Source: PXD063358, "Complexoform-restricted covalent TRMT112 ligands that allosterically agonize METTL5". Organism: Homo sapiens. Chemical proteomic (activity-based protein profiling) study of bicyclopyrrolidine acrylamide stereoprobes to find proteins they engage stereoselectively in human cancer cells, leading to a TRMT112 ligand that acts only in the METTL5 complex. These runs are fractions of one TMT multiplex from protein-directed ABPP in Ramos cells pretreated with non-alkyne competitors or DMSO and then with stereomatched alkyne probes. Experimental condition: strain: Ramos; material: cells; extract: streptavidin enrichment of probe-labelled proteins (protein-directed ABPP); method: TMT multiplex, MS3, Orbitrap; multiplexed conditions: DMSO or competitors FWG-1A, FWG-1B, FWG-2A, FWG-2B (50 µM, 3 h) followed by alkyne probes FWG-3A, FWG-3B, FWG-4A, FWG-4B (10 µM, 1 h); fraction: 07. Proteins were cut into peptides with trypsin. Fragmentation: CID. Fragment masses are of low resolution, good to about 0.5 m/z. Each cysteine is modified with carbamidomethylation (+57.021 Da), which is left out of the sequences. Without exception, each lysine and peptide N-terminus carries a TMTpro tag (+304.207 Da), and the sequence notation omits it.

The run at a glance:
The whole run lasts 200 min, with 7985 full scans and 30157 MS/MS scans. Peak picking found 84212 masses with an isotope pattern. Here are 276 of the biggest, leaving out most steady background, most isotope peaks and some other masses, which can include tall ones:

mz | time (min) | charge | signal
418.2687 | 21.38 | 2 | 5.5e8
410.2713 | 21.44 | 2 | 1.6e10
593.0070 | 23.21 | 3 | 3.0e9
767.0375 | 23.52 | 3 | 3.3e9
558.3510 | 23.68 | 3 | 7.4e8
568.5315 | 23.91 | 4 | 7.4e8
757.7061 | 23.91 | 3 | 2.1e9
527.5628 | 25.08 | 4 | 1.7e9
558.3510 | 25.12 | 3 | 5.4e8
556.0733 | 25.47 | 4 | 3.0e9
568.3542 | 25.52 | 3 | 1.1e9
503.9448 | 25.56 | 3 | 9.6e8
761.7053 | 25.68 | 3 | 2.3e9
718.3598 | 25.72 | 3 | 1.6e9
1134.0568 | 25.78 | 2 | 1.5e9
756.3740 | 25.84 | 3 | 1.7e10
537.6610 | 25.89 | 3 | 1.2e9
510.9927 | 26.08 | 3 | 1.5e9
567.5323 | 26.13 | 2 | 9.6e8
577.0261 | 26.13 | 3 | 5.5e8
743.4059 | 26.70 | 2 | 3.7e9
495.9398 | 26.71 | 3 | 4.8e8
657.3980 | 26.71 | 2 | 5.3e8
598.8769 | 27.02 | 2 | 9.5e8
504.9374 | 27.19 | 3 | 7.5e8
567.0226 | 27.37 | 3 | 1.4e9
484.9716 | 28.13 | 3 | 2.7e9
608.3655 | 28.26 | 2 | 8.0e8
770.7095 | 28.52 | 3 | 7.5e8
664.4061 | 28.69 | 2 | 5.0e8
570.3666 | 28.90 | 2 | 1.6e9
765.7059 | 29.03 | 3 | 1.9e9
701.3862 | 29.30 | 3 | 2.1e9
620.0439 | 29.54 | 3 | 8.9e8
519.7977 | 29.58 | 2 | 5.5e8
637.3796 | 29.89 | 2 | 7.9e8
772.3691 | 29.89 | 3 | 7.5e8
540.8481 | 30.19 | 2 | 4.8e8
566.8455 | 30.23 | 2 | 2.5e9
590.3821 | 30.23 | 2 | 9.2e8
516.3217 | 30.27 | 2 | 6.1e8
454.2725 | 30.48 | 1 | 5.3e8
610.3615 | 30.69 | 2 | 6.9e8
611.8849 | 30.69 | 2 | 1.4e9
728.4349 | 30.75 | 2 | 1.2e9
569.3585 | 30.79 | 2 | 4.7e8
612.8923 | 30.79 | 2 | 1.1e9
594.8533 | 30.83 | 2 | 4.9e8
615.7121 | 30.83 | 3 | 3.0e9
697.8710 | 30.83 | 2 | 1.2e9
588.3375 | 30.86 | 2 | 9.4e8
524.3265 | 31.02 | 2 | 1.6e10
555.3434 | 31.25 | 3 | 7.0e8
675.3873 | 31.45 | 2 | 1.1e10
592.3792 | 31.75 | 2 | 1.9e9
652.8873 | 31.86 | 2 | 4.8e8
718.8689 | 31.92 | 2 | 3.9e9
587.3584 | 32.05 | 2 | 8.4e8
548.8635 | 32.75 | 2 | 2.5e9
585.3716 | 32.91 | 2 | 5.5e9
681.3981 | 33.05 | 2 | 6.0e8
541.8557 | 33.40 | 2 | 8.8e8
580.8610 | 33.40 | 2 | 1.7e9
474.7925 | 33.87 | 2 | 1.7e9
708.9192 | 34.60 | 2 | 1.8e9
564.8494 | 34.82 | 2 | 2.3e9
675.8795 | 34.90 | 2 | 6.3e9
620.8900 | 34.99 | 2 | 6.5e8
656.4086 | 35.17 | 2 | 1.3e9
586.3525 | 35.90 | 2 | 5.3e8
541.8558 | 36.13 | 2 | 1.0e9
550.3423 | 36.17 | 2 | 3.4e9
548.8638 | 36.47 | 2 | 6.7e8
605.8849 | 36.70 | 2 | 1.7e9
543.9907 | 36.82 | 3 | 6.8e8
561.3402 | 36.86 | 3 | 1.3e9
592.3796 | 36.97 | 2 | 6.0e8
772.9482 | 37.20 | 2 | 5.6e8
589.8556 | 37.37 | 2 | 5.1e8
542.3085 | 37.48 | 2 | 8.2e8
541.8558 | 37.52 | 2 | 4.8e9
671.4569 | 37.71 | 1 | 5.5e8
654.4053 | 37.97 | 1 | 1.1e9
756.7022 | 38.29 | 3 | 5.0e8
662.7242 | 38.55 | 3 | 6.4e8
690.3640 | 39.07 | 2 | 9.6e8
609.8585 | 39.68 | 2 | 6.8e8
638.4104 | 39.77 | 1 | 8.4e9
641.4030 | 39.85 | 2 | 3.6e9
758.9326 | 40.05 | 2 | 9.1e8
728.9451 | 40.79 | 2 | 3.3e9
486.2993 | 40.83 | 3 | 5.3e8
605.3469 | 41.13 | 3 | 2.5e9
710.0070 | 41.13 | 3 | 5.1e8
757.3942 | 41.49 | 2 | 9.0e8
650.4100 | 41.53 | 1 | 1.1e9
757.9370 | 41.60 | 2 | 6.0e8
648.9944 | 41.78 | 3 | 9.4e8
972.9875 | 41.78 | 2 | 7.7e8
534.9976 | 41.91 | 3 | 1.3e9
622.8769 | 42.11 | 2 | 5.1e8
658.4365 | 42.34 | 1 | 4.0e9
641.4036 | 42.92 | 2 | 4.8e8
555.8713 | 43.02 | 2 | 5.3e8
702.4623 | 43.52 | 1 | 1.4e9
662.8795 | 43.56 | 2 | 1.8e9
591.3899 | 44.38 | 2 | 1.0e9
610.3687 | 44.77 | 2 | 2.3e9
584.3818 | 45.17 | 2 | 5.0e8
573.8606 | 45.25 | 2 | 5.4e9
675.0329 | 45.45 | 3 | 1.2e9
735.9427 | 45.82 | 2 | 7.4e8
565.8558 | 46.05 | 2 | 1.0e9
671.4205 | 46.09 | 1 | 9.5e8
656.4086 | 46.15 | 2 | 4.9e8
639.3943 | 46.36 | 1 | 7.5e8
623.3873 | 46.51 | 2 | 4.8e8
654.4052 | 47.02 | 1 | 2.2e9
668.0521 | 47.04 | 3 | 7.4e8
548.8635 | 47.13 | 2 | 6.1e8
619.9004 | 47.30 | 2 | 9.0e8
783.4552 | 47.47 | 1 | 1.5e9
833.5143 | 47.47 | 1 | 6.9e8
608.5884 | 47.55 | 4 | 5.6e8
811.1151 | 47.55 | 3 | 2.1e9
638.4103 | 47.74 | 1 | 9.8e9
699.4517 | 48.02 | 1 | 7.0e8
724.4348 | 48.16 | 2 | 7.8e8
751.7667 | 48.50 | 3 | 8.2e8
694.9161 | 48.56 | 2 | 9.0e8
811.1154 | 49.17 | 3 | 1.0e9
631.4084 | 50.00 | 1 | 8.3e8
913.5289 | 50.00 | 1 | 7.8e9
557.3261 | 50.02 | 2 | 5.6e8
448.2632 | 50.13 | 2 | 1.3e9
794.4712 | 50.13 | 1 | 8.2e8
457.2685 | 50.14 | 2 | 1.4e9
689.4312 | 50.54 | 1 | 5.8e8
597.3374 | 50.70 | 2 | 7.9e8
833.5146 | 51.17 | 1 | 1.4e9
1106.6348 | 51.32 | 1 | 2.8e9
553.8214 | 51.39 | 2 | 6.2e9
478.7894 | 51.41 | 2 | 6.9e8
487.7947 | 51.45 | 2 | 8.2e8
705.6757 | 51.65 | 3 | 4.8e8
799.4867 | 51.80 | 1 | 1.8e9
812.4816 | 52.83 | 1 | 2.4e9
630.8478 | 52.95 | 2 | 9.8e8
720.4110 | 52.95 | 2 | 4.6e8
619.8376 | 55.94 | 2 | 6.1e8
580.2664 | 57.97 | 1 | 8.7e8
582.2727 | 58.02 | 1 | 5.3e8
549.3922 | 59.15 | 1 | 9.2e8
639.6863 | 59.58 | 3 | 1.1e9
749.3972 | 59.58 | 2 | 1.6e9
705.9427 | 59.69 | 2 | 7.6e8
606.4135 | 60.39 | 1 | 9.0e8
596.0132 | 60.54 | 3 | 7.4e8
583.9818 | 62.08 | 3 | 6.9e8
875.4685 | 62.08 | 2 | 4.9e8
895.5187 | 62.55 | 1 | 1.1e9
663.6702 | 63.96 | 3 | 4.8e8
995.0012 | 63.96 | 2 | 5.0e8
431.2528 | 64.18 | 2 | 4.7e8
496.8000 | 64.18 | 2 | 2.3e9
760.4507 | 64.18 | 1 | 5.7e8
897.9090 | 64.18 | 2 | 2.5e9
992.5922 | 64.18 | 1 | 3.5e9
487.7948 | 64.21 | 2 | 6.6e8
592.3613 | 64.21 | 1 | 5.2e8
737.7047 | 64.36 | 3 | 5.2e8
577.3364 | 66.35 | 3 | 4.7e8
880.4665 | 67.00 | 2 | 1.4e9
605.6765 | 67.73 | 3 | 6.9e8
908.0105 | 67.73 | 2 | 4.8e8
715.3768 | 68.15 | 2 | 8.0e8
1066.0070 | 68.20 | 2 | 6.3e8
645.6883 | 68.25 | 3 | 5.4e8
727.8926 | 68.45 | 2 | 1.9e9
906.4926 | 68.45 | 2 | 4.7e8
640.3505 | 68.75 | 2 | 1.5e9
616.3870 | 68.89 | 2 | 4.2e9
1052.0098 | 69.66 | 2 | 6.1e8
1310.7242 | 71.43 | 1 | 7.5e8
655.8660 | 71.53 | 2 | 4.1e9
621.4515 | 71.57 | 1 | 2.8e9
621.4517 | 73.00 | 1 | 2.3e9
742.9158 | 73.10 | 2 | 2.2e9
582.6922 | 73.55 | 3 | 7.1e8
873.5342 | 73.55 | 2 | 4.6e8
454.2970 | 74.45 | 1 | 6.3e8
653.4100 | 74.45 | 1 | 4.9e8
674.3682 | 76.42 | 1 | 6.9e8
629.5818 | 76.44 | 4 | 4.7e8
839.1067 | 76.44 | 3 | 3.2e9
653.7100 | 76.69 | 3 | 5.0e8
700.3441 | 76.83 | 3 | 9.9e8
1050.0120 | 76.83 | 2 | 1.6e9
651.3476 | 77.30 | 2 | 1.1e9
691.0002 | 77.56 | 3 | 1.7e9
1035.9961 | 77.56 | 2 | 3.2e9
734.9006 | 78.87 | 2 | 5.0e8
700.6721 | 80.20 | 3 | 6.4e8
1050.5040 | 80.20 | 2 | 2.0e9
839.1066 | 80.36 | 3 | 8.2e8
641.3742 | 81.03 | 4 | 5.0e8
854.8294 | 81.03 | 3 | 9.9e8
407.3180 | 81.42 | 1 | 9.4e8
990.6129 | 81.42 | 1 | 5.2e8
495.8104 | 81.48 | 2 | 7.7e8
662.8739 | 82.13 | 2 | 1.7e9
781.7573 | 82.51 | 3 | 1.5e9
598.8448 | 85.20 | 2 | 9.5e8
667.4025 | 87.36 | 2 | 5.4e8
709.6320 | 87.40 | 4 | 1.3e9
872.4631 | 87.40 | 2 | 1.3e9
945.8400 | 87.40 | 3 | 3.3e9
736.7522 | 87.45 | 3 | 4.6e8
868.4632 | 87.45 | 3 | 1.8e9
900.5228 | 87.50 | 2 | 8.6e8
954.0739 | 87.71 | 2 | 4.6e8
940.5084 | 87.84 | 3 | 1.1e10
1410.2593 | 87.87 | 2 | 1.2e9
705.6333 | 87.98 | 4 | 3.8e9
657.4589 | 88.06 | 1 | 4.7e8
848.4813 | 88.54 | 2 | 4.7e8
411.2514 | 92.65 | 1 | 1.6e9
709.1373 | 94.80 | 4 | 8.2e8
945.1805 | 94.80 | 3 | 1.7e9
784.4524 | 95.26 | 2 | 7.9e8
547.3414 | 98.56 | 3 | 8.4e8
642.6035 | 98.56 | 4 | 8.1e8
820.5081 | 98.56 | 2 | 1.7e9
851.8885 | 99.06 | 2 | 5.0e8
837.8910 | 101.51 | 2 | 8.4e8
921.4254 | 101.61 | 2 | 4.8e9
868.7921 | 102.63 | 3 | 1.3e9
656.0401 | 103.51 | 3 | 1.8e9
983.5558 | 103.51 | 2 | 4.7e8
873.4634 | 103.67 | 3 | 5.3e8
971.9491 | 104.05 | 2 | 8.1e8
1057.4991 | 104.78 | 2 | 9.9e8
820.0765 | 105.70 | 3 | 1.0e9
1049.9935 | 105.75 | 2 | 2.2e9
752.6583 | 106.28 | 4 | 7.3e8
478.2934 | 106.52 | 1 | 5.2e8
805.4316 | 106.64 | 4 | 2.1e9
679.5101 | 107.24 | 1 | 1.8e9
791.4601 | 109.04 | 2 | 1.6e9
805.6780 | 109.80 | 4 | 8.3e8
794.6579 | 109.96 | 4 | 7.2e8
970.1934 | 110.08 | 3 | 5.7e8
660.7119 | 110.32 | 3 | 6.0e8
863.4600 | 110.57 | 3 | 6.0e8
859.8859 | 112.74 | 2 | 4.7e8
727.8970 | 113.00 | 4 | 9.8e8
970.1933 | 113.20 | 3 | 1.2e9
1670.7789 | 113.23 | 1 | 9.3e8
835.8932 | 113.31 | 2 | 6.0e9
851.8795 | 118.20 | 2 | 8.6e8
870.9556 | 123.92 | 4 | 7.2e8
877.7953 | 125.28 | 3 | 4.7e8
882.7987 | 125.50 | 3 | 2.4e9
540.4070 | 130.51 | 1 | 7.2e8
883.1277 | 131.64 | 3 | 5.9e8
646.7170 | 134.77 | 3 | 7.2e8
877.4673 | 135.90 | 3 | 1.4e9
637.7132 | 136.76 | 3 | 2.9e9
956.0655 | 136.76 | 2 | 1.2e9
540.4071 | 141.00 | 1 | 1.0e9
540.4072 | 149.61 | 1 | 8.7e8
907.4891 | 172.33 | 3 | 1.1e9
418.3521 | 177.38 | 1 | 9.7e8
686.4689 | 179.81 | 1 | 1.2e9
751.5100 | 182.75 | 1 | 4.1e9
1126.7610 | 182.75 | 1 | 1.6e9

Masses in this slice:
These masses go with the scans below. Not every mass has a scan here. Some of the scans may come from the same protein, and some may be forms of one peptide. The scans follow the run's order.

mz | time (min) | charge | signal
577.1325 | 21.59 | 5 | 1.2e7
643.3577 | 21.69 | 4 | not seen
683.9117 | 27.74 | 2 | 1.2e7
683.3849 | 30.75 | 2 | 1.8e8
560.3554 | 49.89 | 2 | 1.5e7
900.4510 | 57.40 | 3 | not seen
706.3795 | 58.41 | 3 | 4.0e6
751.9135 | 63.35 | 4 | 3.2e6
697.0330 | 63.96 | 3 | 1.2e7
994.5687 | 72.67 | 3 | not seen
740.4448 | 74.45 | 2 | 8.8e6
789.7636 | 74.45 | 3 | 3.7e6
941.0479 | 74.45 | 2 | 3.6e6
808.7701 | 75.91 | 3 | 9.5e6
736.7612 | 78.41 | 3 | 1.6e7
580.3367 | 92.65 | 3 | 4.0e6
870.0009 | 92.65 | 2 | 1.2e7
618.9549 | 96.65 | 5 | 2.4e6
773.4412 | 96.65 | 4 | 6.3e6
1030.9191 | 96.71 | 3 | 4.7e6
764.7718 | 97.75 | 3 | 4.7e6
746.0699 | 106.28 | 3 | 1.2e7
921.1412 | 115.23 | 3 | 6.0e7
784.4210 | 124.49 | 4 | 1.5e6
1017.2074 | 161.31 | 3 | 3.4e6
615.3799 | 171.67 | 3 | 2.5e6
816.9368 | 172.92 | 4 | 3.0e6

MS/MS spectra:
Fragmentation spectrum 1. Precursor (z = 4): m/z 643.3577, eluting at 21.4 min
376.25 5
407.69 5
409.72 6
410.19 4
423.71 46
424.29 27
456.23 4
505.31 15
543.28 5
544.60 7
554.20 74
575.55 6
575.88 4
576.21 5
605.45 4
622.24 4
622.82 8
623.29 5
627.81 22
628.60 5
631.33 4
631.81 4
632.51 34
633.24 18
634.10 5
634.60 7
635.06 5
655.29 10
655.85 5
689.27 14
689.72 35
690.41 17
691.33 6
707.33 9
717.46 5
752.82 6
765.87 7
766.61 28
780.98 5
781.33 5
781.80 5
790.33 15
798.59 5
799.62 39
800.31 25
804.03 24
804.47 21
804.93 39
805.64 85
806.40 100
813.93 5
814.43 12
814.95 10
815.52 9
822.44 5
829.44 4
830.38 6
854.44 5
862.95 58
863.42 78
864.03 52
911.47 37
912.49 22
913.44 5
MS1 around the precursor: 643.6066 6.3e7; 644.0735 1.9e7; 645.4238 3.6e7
What it could be:
1. AEGAGRPPPATPPRPPPSTSAVR	0.99
Marked peaks: b1 (376.25), b6++ (423.71), b2 (505.31), b14+++ (554.20), y18+++ (627.81), y12++ (631.33), b4 (633.24), b4 13C (634.10), b11++ (655.29), y21+++ (689.72), b5 (690.41), b5 13C (691.33), y15++ (765.87), b22+++ (799.62), y8 (814.43), y16++ (814.95), b6-NH3 (829.44), y17++ (863.42), y9 (911.47), y9 13C (912.49)

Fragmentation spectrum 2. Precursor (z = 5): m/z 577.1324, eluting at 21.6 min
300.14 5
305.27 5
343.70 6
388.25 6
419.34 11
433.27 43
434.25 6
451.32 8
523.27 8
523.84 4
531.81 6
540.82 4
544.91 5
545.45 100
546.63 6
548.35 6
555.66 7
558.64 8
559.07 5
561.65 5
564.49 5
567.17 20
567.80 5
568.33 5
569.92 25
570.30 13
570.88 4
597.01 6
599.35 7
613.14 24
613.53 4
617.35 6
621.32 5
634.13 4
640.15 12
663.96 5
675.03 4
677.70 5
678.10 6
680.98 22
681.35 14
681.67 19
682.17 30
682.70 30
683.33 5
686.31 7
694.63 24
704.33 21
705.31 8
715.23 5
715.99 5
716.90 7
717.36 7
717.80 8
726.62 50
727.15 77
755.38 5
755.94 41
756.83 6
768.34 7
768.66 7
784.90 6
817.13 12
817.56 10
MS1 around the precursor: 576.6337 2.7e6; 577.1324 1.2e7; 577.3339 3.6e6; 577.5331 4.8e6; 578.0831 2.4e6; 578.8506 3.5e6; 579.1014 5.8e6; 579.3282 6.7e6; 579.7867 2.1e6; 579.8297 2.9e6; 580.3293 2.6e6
What it could be: unknown

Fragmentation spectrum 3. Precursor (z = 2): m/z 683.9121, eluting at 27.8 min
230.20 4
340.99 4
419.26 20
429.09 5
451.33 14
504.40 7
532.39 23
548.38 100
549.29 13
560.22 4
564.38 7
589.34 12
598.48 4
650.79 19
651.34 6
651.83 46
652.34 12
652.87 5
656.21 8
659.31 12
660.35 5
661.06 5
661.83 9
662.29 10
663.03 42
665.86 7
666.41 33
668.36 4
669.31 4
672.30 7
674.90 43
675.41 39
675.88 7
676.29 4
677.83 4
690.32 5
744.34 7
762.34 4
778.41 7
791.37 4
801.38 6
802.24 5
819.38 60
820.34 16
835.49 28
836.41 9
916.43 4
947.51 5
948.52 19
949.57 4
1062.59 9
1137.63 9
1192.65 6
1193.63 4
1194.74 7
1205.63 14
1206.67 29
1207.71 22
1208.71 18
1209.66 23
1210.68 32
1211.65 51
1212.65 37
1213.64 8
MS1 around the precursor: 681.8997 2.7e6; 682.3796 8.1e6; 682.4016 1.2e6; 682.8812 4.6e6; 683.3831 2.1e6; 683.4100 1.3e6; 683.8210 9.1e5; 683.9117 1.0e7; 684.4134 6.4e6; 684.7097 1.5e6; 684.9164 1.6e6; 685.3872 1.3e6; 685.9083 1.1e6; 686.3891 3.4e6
What it could be:
1. NLGTEPK	0.90
Marked peaks: b1 (419.26), y1 (451.33), a2 (504.40), b2 (532.39), y2 (548.38), y2 13C (549.29), b3 (589.34), y3-H2O (659.31), precursor-H2O++ (674.90), b4 (690.32), y4 (778.41), b5-H2O (801.38), b5 (819.38), b5 13C (820.34), y5 (835.49), y5 13C (836.41), b6 (916.43), y6 (948.52), y6 13C (949.57)

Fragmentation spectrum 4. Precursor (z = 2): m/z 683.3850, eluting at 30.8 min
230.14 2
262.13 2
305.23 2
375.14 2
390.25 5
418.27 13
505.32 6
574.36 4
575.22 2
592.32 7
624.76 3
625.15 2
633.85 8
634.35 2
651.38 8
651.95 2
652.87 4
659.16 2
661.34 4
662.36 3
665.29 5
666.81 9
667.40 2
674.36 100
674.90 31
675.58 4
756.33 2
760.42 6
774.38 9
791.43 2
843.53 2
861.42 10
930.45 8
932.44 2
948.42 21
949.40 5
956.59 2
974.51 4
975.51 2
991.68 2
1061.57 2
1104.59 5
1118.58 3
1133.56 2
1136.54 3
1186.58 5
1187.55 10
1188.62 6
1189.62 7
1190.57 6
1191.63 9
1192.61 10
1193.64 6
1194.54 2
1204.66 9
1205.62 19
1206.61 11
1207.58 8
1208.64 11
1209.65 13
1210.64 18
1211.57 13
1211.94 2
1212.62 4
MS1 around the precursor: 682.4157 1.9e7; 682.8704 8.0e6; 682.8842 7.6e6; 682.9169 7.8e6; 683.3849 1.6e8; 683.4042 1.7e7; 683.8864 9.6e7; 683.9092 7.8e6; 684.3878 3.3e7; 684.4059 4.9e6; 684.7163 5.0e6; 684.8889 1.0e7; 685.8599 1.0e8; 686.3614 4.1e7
What it could be:
1. ISAATNLSER	0.35
2. something unlisted	0.65
Marked peaks: a1 (390.25), b1 (418.27), b2 (505.32), precursor-H2O++ (674.36), y8 (861.42), y9-H2O (930.45), y9 (948.42), y9 13C (949.40), b7 (975.51), b9 (1191.63)

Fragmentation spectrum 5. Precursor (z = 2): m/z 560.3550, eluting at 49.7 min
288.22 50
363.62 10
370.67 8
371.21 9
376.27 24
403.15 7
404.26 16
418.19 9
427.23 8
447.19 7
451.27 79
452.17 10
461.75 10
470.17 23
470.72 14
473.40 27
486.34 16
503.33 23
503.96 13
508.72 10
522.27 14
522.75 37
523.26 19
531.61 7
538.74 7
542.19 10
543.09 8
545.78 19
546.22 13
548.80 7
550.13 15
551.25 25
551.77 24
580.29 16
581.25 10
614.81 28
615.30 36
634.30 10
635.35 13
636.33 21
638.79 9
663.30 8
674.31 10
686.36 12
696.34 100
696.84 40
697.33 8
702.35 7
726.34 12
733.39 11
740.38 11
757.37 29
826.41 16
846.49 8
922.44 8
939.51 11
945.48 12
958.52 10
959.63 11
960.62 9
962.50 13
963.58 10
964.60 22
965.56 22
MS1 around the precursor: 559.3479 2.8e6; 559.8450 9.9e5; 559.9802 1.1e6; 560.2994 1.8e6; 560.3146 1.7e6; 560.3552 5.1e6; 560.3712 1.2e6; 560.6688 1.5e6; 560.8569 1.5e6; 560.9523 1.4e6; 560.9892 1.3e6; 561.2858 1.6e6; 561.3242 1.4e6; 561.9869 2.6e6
What it could be:
1. ISEVIVR	0.90
Marked peaks: b1 (418.19), y4 (486.34), precursor-H2O++ (551.25), y5 (615.30), b3 (634.30), y6 (702.35), b4 (733.39), b5 (846.49), b6 (945.48)

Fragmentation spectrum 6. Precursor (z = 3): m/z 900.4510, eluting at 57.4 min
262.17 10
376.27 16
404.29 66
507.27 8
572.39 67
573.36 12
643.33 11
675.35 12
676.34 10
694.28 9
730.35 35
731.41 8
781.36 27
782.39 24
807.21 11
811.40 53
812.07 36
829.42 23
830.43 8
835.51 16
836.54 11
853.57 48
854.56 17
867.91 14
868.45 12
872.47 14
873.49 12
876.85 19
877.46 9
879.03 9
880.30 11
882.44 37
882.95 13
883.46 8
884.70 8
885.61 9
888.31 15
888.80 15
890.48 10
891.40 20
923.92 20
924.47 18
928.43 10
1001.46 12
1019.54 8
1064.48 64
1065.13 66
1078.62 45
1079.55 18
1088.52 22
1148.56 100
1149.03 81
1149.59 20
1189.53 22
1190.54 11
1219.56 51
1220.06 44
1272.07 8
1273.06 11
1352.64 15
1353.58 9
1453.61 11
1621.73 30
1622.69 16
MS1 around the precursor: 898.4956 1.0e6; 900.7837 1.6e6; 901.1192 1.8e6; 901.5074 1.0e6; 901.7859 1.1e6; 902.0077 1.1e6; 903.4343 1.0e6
What it could be:
1. VPAPPSPQPATYTCVVSHEDSR	0.99
Marked peaks: y2 (262.17), a1 (376.27), b1 (404.29), b3 (572.39), b3 13C (573.36), y5 (643.33), y6 (730.35), y6 13C (731.41), y14++ (811.40), y7 (829.42), y7 13C (830.43), b6-H2O (835.51), b6 (853.57), b6 13C (854.56), b14-H2O++ (877.46), y16++ (923.92), y8 (928.43), y19++ (1064.48), b8 (1078.62), b8 13C (1079.55), y9 (1088.52), y21++ (1148.56), y10 (1189.53), y10 13C (1190.54), b20++ (1219.56), y11 (1352.64), y11 13C (1353.58), y12 (1453.61), y14 (1621.73), y14 13C (1622.69)

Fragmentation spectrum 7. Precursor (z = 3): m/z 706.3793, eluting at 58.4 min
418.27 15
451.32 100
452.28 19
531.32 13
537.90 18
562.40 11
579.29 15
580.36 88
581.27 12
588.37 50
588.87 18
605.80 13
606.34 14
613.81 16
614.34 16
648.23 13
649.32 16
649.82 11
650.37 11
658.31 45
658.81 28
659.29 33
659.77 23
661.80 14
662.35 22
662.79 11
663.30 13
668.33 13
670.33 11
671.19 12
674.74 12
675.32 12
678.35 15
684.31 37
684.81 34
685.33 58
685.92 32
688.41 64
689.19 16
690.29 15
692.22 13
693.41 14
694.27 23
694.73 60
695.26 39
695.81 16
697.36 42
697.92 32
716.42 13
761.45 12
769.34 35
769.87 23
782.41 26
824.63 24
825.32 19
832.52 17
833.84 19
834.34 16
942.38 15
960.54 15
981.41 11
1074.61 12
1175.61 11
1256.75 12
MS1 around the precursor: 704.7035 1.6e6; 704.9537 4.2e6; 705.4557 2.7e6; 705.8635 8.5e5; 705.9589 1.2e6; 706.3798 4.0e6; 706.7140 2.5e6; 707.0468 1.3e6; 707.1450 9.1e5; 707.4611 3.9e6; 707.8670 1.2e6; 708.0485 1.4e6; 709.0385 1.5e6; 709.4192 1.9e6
What it could be:
1. IIATEQNTCAMEK	0.99
Marked peaks: b1 (418.27), y1 (451.32), y1 13C (452.28), b2 (531.32), b7++ (537.90), y2-H2O (562.40), y7++ or b8-H2O++ (579.29), y2 (580.36), y2 13C (581.27), b8++ (588.37), b9++ (668.33), y3-H2O (693.41), b11++ (769.34), y4 (782.41), b5 (832.52), b12++ (833.84), y5 (942.38), b6 (960.54), b7 (1074.61), b8 (1175.61)

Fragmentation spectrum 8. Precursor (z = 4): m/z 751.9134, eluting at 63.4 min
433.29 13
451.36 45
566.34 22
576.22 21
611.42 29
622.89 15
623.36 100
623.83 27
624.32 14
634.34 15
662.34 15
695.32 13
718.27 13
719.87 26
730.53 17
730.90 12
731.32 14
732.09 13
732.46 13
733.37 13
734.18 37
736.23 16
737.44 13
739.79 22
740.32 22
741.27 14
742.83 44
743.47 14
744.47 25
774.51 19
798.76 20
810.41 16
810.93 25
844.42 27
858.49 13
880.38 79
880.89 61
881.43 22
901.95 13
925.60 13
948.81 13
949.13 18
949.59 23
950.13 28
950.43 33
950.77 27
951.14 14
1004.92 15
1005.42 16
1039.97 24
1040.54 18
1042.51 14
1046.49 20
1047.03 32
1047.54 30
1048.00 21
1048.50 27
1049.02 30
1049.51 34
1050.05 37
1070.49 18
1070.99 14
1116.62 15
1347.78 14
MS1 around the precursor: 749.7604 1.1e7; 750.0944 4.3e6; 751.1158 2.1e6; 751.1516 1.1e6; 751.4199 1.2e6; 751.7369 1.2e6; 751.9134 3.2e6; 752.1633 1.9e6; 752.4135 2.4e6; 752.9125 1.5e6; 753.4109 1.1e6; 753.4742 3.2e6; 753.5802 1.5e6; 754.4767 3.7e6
What it could be:
1. QKPPADLRPDEEVFYCK	0.99
Marked peaks: y1 (451.36), y2 (611.42), b6++ (623.36), y3 (774.51), y11++ (880.38), b13++ or b4-NH3 (1042.51), y15++ (1070.49), b14++ (1116.62)

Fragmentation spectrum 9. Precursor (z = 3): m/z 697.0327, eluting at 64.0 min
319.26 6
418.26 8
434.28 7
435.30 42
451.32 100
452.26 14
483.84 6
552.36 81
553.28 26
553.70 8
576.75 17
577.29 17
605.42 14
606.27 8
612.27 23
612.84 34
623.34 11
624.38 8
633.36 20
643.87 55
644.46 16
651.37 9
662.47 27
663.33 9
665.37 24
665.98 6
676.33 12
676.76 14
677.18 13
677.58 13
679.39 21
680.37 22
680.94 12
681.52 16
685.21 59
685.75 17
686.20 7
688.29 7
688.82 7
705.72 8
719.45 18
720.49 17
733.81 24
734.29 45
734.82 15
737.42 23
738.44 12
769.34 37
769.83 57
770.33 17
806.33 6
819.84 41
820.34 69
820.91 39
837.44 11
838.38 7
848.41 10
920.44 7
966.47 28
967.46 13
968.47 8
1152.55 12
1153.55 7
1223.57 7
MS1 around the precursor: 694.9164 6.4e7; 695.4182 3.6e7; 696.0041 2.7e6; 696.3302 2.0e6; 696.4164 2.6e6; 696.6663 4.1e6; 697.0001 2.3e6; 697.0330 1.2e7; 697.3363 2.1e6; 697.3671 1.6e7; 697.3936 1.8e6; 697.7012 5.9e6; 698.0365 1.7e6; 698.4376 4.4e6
What it could be:
1. SCVSVEWAEGGATK	0.99
Marked peaks: y1 (451.32), y1 13C (452.26), b6++ (483.84), y2 (552.36), y2 13C (553.28), b7++ (576.75), y3-H2O (605.42), b8++ (612.27), y3 or a3 (623.34), b3-H2O (633.36), b3 (651.37), y4-H2O (662.47), y4-H2O 13C (663.33), y10++ (676.33), y4 (680.37), y5-H2O (719.45), b11++ (734.29), y5 (737.42), b12++ or y12++ (769.34), b13++ (820.34), b5 (837.44), b5 13C (838.38), y7-NH3 (920.44), b6 (966.47), b6 13C (967.46), b7 (1152.55), b7 13C (1153.55), b8 (1223.57)

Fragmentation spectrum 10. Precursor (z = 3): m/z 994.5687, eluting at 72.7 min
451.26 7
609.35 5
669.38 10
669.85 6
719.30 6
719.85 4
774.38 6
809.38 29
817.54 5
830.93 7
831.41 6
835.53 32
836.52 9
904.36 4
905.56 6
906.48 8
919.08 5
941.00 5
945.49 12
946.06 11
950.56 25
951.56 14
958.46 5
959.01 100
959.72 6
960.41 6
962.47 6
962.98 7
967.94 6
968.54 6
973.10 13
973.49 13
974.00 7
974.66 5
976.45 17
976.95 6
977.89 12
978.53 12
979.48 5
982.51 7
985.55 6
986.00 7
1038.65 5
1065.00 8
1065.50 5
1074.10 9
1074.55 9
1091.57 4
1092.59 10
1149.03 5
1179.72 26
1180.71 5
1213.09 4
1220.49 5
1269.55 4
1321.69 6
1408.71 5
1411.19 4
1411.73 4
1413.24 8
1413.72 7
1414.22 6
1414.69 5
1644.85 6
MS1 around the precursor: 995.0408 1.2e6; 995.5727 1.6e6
What it could be:
1. QIEETKPLLGGDVSAPEGTK	0.90
Marked peaks: y1 (451.26), y3 (609.35), b6++ (669.38), y5-H2O (817.54), y5 (835.53), y5 13C (836.52), b5 (905.56), y6 (906.48), b12++ (945.49), y7-NH3 (976.45), b14++ (1038.65), b15++ (1074.10), y8 (1092.59), y11 (1321.69), y14 (1644.85)

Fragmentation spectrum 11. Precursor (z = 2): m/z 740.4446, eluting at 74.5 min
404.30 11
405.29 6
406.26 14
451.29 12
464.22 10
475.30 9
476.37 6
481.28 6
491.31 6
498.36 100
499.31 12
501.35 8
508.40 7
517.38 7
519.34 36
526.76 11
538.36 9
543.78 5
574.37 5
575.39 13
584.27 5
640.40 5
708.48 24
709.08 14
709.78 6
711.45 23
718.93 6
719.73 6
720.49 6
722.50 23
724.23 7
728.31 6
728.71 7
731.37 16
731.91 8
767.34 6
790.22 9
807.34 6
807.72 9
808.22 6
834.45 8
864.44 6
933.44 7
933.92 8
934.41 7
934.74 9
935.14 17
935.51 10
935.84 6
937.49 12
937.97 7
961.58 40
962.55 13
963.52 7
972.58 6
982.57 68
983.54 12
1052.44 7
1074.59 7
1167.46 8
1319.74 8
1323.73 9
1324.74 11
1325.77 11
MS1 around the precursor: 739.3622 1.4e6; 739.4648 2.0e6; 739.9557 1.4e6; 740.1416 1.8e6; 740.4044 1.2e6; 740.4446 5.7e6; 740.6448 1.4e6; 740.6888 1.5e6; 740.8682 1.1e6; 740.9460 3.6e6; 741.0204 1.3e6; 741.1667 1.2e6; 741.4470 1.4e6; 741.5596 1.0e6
What it could be:
1. TLPPGPDPLLR	0.98
Marked peaks: b1 (406.26), a2 (491.31), y4 (498.36), y4 13C (499.31), b2-H2O (501.35), b2 (519.34), precursor-H2O++ (731.37), y7 (767.34), y8 (864.44), y9 (961.58), y9 13C (962.55), b7 (982.57), b7 13C (983.54), y10 (1074.59)

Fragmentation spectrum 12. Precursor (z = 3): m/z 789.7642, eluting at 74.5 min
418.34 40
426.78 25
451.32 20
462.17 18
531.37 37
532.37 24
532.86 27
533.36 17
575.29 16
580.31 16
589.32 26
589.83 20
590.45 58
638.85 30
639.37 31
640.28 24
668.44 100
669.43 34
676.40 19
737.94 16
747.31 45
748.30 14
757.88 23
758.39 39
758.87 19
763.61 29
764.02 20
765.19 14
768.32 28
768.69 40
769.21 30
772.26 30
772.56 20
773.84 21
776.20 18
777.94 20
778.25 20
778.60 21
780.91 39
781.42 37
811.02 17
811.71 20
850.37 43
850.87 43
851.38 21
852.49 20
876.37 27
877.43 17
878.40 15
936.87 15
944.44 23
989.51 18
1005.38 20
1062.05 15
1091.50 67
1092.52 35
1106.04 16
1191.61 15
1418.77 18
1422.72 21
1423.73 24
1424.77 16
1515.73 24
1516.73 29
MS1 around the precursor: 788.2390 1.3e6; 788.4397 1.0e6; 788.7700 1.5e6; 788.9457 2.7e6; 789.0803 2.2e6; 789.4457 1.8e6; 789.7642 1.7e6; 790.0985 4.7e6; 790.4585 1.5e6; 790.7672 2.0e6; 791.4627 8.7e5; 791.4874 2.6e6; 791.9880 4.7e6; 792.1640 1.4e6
What it could be:
1. LLHPSPDLVSQEATLSEAR	0.99
Marked peaks: b1 (418.34), b5++ (426.78), y4 (462.17), b2 (531.37), b7++ (532.86), y5 (575.29), b8++ (589.32), b9++ (639.37), b3 (668.44), b3 13C (669.43), y6 (676.40), y7 (747.31), y7 13C (748.30), y14++ (758.39), b12++ (811.02), y16++ (850.37), y8 (876.37), y8 13C (877.43), b17++ (1062.05), y10 (1091.50), y10 13C (1092.52), y13 (1418.77), y14 (1515.73)

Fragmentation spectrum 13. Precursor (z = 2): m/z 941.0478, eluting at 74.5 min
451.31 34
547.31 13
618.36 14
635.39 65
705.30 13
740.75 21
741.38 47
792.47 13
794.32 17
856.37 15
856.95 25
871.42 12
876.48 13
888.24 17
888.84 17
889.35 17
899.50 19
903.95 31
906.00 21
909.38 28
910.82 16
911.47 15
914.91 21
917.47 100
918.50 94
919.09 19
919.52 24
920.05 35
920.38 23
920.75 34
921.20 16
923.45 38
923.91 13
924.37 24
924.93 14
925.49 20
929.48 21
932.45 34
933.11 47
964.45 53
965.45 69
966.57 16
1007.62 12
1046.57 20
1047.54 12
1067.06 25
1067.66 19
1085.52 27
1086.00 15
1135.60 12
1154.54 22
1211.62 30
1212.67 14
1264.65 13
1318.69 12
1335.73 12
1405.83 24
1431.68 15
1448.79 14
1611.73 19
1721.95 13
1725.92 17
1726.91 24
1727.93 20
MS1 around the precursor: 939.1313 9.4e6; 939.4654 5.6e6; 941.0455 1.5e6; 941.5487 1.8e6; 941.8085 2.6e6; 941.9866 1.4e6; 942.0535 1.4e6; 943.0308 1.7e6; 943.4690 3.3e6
What it could be:
1. ELAEQTLNNIK	0.25
2. LEAEERERIK	0.10
3. something unlisted	0.65
The fragments do not clearly separate these candidates.
Marked peaks for the first candidate: y1 (451.31), b2 (547.31), b3 (618.36), y4 (792.47), precursor-H2O++ (932.45)

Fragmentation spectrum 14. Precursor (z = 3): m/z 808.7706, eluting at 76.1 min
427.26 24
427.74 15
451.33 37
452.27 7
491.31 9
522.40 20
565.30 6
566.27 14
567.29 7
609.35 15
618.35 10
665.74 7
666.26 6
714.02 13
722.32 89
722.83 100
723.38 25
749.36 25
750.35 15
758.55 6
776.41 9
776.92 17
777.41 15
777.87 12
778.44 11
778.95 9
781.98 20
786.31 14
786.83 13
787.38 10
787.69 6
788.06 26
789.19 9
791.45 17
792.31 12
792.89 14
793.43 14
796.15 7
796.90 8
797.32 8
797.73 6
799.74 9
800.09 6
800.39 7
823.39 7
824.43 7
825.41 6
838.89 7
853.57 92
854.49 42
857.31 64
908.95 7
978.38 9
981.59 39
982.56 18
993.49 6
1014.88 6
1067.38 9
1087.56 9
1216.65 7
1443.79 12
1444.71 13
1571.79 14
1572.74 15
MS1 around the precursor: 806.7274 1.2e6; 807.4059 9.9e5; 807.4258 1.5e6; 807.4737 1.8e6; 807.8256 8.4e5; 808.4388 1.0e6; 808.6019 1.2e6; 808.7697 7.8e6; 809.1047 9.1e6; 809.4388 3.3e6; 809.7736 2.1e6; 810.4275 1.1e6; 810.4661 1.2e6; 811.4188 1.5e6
What it could be:
1. GQDGSPQIENIQPFSAK	0.99
Marked peaks: y5++ (427.26), y1 (451.33), y1 13C (452.27), y6++ (491.31), y2 (522.40), y3 (609.35), b10++ (665.74), b11++ (722.83), b5 (749.36), b5 13C (750.35), b12-H2O++ (777.41), b12++ (786.31), y5 (853.57), y5 13C (854.49), b14++ (908.95), y6 (981.59), y6 13C (982.56), b8 (1087.56), b9 (1216.65), b11 (1443.79), b11 13C (1444.71), b12 (1571.79), b12 13C (1572.74)

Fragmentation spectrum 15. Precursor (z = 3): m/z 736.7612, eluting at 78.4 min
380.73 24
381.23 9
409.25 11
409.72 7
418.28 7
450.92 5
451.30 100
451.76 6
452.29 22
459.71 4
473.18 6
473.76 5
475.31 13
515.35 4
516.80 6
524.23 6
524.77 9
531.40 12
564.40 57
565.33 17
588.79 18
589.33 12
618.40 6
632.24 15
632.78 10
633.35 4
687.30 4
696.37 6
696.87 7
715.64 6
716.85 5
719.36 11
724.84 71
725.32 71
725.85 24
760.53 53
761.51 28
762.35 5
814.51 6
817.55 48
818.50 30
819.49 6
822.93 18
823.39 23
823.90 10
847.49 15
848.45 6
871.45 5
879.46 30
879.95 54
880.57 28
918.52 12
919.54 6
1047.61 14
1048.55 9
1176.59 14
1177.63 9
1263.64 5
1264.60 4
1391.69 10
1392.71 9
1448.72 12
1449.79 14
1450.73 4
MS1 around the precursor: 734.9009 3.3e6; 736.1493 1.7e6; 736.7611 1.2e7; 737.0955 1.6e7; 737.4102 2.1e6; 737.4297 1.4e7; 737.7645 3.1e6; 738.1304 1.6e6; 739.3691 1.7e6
What it could be:
1. LLSTQAEESQGPVLK	0.99
Marked peaks: y4++ (380.73), y5++ (409.25), b1 (418.28), y1 (451.30), b7-H2O++ (515.35), y7++ (516.80), b7++ (524.77), b2 (531.40), y2 (564.40), y2 13C (565.33), b8++ (588.79), b3 (618.40), b9++ (632.24), b10-H2O++ (687.30), b10++ (696.87), b4 (719.36), b11++ (725.32), y4 (760.53), y4 13C (761.51), y5 (817.55), y5 13C (818.50), b13++ (823.39), b5 (847.49), b5 13C (848.45), b14++ (879.95), b6 (918.52), b6 13C (919.54), b7 (1047.61), b7 13C (1048.55), b8 (1176.59), b8 13C (1177.63), b9 (1263.64), b9 13C (1264.60), b10 (1391.69), b10 13C (1392.71), b11 (1448.72)

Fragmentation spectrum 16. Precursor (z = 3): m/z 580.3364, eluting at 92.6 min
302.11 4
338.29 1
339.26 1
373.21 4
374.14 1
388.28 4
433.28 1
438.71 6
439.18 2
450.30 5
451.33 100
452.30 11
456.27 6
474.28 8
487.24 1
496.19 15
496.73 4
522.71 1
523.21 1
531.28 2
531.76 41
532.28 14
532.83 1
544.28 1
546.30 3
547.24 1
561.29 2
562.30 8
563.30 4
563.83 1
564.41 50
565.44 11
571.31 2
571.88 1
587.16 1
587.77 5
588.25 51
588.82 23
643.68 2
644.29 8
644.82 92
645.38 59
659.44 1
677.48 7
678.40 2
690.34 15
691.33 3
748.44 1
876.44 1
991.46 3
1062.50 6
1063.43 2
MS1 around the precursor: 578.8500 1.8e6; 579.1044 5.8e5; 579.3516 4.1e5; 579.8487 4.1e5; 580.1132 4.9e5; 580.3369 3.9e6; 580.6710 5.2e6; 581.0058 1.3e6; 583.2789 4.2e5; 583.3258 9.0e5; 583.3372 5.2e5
What it could be:
1. PEM[+15.9949]ANQALLK	0.99
Marked peaks: y5++ (438.71), y1 (451.33), y1 13C (452.30), b6++ (496.73), b2 (531.28), b7++ or y7++ (531.76), y2-H2O (546.30), y2-H2O 13C (547.24), y2 (564.41), y2 13C (565.44), b8++ (588.25), b9++ (644.82), y3 (677.48), b6 (991.46), b7 (1062.50), b7 13C (1063.43)

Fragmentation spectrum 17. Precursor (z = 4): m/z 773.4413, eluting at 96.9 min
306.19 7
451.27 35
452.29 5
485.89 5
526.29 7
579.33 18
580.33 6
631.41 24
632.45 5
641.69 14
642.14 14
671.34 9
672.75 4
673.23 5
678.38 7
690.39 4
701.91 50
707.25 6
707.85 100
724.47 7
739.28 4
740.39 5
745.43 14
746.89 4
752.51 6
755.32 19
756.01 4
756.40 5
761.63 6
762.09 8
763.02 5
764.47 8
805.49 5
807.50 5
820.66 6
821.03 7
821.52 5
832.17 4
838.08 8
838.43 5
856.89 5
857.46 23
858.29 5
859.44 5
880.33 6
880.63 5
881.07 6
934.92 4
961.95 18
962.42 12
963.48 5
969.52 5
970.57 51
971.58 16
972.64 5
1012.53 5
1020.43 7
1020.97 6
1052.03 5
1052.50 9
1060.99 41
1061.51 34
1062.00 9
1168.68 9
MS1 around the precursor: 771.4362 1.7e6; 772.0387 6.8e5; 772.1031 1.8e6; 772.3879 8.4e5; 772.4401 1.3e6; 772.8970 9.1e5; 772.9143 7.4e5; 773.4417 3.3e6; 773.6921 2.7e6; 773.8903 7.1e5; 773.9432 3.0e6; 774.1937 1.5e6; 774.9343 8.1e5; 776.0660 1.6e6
What it could be:
1. INVPELPTPDEDNKLEVQK	0.99
Marked peaks: y1 (451.27), y1 13C (452.29), y2 (579.33), y2 13C (580.33), b3 (631.41), b3 13C (632.45), y11+++ (641.69), y3 (678.38), y13+++ (707.85), y14+++ (745.43), b11++ (755.32), y4 (807.50), b5 (857.46), b5 13C (858.29), y11++ (961.95), b6 (970.57), b6 13C (971.58), y12++ (1012.53), y13-NH3++ or y13-H2O++ (1052.50), y13++ (1060.99), b8 (1168.68)

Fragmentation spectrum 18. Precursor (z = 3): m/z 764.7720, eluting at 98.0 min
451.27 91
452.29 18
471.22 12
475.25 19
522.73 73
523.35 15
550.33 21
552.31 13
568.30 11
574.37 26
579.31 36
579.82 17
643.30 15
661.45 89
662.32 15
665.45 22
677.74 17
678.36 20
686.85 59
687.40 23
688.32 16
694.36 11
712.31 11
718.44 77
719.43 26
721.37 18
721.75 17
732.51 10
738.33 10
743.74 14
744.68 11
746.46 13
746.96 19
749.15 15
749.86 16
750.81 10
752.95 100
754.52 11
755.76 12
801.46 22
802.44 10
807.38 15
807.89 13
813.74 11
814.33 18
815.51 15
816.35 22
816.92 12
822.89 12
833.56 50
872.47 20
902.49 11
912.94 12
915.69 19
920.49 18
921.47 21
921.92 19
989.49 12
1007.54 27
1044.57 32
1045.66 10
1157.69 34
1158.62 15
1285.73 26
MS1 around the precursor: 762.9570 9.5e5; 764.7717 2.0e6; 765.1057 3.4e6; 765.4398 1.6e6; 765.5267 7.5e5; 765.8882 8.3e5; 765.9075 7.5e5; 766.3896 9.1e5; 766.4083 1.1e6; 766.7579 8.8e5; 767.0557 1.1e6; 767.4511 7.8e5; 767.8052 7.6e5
What it could be:
1. GIVNLNELQSSDGPLK	0.99
Marked peaks: y1 (451.27), y1 13C (452.29), b2 (475.25), y8++ (568.30), b3 (574.37), b8++ (579.31), y3 (661.45), y3 13C (662.32), b10++ (686.85), y4 (718.44), y4 13C (719.43), y11++ (746.46), b5 (801.46), b5 13C (802.44), b13++ (816.92), y5 (833.56), y6-H2O (902.49), y6 (920.49), b15++ (921.47), y7-H2O (989.49), y7 (1007.54), b7 (1044.57), b7 13C (1045.66), b8 (1157.69), b8 13C (1158.62), b9 (1285.73)

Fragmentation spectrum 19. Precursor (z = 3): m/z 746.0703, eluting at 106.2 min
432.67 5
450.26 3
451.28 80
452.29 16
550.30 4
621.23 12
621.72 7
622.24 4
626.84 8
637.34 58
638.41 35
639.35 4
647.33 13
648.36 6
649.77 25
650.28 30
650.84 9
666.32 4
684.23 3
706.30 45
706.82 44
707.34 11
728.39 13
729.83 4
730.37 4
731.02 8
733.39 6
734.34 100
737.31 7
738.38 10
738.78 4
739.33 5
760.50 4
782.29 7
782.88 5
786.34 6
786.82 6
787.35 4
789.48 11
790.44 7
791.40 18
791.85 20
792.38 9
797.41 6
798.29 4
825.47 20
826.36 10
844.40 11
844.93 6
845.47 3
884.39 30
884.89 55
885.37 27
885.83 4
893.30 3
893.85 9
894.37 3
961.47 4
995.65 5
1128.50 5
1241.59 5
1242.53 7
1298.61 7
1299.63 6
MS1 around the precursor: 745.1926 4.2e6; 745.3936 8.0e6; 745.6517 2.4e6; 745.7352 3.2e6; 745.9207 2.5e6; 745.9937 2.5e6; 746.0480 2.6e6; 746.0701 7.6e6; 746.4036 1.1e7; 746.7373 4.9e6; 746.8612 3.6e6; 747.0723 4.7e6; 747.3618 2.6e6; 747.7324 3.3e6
What it could be:
1. ESYITDDIGISTWK	0.99
Marked peaks: y1 (451.28), y1 13C (452.29), b8++ (621.23), y2 (637.34), b9++ (650.28), b3-H2O (666.32), b3 (684.23), b10++ (706.30), y3 (738.38), b12-H2O++ (791.40), b4 (797.41), y4 (825.47), y4 13C (826.36), b13-H2O++ (884.39), b7 (1128.50), b8 (1241.59), b9 (1298.61), b9 13C (1299.63)

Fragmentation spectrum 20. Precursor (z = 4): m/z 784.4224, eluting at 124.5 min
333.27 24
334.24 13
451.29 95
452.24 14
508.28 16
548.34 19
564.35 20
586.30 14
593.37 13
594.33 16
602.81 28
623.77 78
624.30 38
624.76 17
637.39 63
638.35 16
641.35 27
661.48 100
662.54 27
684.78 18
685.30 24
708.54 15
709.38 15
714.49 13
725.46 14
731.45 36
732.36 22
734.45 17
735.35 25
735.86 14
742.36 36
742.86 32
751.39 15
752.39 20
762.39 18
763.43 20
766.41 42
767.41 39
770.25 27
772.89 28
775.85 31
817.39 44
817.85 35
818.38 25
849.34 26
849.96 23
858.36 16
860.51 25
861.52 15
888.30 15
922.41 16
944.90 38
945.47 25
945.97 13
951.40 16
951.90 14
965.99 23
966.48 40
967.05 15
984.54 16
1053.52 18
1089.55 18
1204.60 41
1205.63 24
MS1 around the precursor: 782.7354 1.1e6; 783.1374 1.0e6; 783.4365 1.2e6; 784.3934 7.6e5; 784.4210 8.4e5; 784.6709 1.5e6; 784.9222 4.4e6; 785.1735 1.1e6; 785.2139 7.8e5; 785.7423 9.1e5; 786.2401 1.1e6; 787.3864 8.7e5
What it could be:
1. LEAIETQDPSLGCGLPLNCTPIK	0.99
Marked peaks: y1 (451.29), y1 13C (452.24), y2 (564.35), y8++ (623.77), y3 (661.48), y3 13C (662.54), b4 (731.45), b11-H2O++ (742.36), b11++ (751.39), y4 (762.39), y12++ (817.39), b5 (860.51), b5 13C (861.52), b14++ (888.30), y5 (922.41), b15++ (944.90), y15++ (966.48), b16-H2O++ (984.54), b7 (1089.55), b8 (1204.60), b8 13C (1205.63)

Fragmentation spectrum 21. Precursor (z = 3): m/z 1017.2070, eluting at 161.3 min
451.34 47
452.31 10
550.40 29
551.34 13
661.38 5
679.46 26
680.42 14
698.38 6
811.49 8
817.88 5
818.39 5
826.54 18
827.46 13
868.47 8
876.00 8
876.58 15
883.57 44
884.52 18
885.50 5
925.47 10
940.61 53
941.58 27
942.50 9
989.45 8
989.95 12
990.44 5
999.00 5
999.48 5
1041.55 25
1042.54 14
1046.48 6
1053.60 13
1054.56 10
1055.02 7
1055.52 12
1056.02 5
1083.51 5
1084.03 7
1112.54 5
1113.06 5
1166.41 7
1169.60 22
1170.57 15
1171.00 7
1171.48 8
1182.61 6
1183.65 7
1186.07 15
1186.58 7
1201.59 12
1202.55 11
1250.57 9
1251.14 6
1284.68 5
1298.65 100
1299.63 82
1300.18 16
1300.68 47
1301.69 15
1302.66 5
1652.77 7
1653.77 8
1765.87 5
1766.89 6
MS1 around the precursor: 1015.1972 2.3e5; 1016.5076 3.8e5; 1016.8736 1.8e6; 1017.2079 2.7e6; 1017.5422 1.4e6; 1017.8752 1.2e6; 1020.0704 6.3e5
What it could be:
1. VFM[+15.9949]EDVGAEPGSILTELGGFEVK isolated at M+1	0.99
Marked peaks: y1 (451.34), y1 13C (452.31), y2 (550.40), y3-H2O (661.38), y3 (679.46), b3 (698.38), b13-H2O++ (817.88), y4 (826.54), y14++ (876.00), y5 (883.57), y5 13C (884.52), y6 (940.61), y6 13C (941.58), b16-H2O++ (989.45), b6 (1041.55), b6 13C (1042.54), y7 (1053.60), y7 13C (1054.56), b17++ (1055.52), b18++ (1084.03), b19++ (1112.54), b8 (1169.60), b8 13C (1170.57), y8 (1182.61), b20++ (1186.07), b21++ (1250.57), b9 (1298.65), b13 (1652.77), b13 13C (1653.77), b14 (1765.87), b14 13C (1766.89)

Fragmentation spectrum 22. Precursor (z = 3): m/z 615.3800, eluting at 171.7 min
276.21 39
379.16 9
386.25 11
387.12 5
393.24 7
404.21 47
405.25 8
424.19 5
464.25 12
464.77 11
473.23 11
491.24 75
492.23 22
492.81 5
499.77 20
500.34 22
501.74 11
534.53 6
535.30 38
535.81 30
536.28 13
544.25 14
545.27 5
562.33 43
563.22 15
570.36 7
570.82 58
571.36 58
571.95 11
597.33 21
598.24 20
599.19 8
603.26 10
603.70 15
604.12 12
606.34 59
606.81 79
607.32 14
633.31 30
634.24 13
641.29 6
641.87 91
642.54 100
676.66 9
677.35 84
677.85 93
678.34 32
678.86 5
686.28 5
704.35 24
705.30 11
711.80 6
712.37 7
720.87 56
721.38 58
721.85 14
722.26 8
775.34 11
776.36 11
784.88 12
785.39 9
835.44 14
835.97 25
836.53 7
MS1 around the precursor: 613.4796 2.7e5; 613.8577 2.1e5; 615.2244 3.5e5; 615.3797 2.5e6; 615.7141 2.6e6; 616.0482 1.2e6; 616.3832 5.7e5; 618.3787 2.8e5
What it could be:
1. LLLLLGAAAAAASQTR	0.99
Marked peaks: y2 (276.21), y3-H2O (386.25), y3 (404.21), y3 13C (405.25), y9++ (424.19), y4-H2O (473.23), y4 (491.24), y4 13C (492.23), b8++ (535.30), y12++ or y5-H2O (544.25), y5 (562.33), y5 13C (563.22), b9++ (570.82), b10++ (606.81), y6 (633.31), y6 13C (634.24), b11++ (641.87), b12++ (677.85), y7-H2O (686.28), y7 (704.35), y7 13C (705.30), b13++ (721.38), y8 (775.34), b14++ (784.88), b15++ (835.97)

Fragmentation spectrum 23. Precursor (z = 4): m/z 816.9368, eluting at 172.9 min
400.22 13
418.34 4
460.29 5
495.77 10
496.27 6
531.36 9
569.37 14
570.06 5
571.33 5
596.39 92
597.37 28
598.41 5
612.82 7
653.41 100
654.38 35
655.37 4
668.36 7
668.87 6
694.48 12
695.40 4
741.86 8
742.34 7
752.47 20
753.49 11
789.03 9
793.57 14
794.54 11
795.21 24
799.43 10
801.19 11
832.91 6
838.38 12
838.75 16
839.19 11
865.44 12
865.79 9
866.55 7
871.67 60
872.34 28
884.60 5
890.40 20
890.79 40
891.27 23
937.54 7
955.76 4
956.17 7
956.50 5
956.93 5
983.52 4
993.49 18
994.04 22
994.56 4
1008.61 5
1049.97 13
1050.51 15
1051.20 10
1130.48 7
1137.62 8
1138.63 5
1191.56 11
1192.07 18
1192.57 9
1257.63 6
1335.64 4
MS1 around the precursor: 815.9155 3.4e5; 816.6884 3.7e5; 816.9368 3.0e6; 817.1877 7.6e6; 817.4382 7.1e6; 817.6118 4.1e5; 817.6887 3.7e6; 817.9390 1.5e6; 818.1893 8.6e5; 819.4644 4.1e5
What it could be:
1. IIYVGSAESEEFDQILDSVLVGPVPAGR	0.99
Marked peaks: y4 (400.22), b1 (418.34), b2 (531.36), b8++ (569.37), y6 (596.39), y6 13C (597.37), y7 (653.41), y7 13C (654.38), b3 (694.48), b3 13C (695.40), y8 (752.47), y8 13C (753.49), b4 (793.57), y9 (865.44), b6 (937.54), y18++ (956.50), b15++ (993.49), b7 (1008.61), b16++ (1050.51), b8 (1137.62), b8 13C (1138.63)

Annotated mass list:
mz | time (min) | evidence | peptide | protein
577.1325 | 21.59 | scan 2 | not assigned | -
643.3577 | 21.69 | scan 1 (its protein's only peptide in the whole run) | AEGAGRPPPATPPRPPPSTSAVR | FAM110A (rests on one peptide)
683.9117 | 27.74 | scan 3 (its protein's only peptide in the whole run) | NLGTEPK | XRCC4 (rests on one peptide)
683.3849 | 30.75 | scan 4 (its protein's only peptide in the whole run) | ISAATNLSER (only a guess) | HOXD13, if the peptide is right (rests on one peptide)
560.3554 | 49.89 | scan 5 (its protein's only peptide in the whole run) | ISEVIVR | TRMT61B (rests on one peptide)
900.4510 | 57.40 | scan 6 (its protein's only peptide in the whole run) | VPAPPSPQPATYTCVVSHEDSR | Immunoglobulin delta heavy chain (P0DOX3) (or a close relative) (rests on one peptide)
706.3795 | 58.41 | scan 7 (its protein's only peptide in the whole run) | IIATEQNTCAMEK | TRANK1 (rests on one peptide)
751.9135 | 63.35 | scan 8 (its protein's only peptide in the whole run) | QKPPADLRPDEEVFYCK | BAZ1A (rests on one peptide)
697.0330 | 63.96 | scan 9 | SCVSVEWAEGGATK | KIF2C
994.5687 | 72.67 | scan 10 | QIEETKPLLGGDVSAPEGTK | CMIP
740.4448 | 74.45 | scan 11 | TLPPGPDPLLR | IL16
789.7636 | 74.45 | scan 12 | LLHPSPDLVSQEATLSEAR | CMIP
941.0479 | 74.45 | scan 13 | ELAEQTLNNIK (only a guess) | DDX1, if the peptide is right
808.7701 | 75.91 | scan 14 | GQDGSPQIENIQPFSAK | STAT6
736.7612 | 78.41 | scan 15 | LLSTQAEESQGPVLK | IL16
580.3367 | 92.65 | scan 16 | PEM[+15.9949]ANQALLK | GRSF1
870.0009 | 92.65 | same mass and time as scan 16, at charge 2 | PEM[+15.9949]ANQALLK | GRSF1
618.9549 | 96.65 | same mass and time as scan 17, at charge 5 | INVPELPTPDEDNKLEVQK | ZW10
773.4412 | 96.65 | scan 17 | INVPELPTPDEDNKLEVQK | ZW10
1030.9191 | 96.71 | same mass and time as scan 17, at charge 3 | INVPELPTPDEDNKLEVQK | ZW10
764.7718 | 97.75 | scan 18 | GIVNLNELQSSDGPLK | PDSS2
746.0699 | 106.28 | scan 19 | ESYITDDIGISTWK | PDSS2
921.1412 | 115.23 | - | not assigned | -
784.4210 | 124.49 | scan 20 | LEAIETQDPSLGCGLPLNCTPIK | ASF1B
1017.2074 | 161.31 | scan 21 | VFM[+15.9949]EDVGAEPGSILTELGGFEVK isolated at M+1 | UBR5
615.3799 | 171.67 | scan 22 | LLLLLGAAAAAASQTR | GRSF1
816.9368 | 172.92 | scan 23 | IIYVGSAESEEFDQILDSVLVGPVPAGR | ASF1B

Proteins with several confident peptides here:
- Scans 10 and 12: 2 peptides of C-Maf-inducing protein (CMIP, Q8IY22). These scans cover residues 15-34 and 373-391 of its 773 residues.
- Scans 11 and 15: 2 peptides of Pro-interleukin-16 (IL16, Q14005). These scans cover residues 933-958 of its 1332 residues.
- Scans 16 and 22: 2 peptides of G-rich sequence factor 1 (GRSF1, Q12849). These scans cover residues 49-64 and 300-309 of its 480 residues.
- Scans 18 and 19: 2 peptides of All trans-polyprenyl-diphosphate synthase PDSS2 (PDSS2, Q86YH6). These scans cover residues 164-179 and 235-248 of its 399 residues.
- Scans 20 and 23: 2 peptides of Histone chaperone ASF1B (ASF1B, Q9NVP2). These scans cover residues 42-69 and 160-182 of its 202 residues.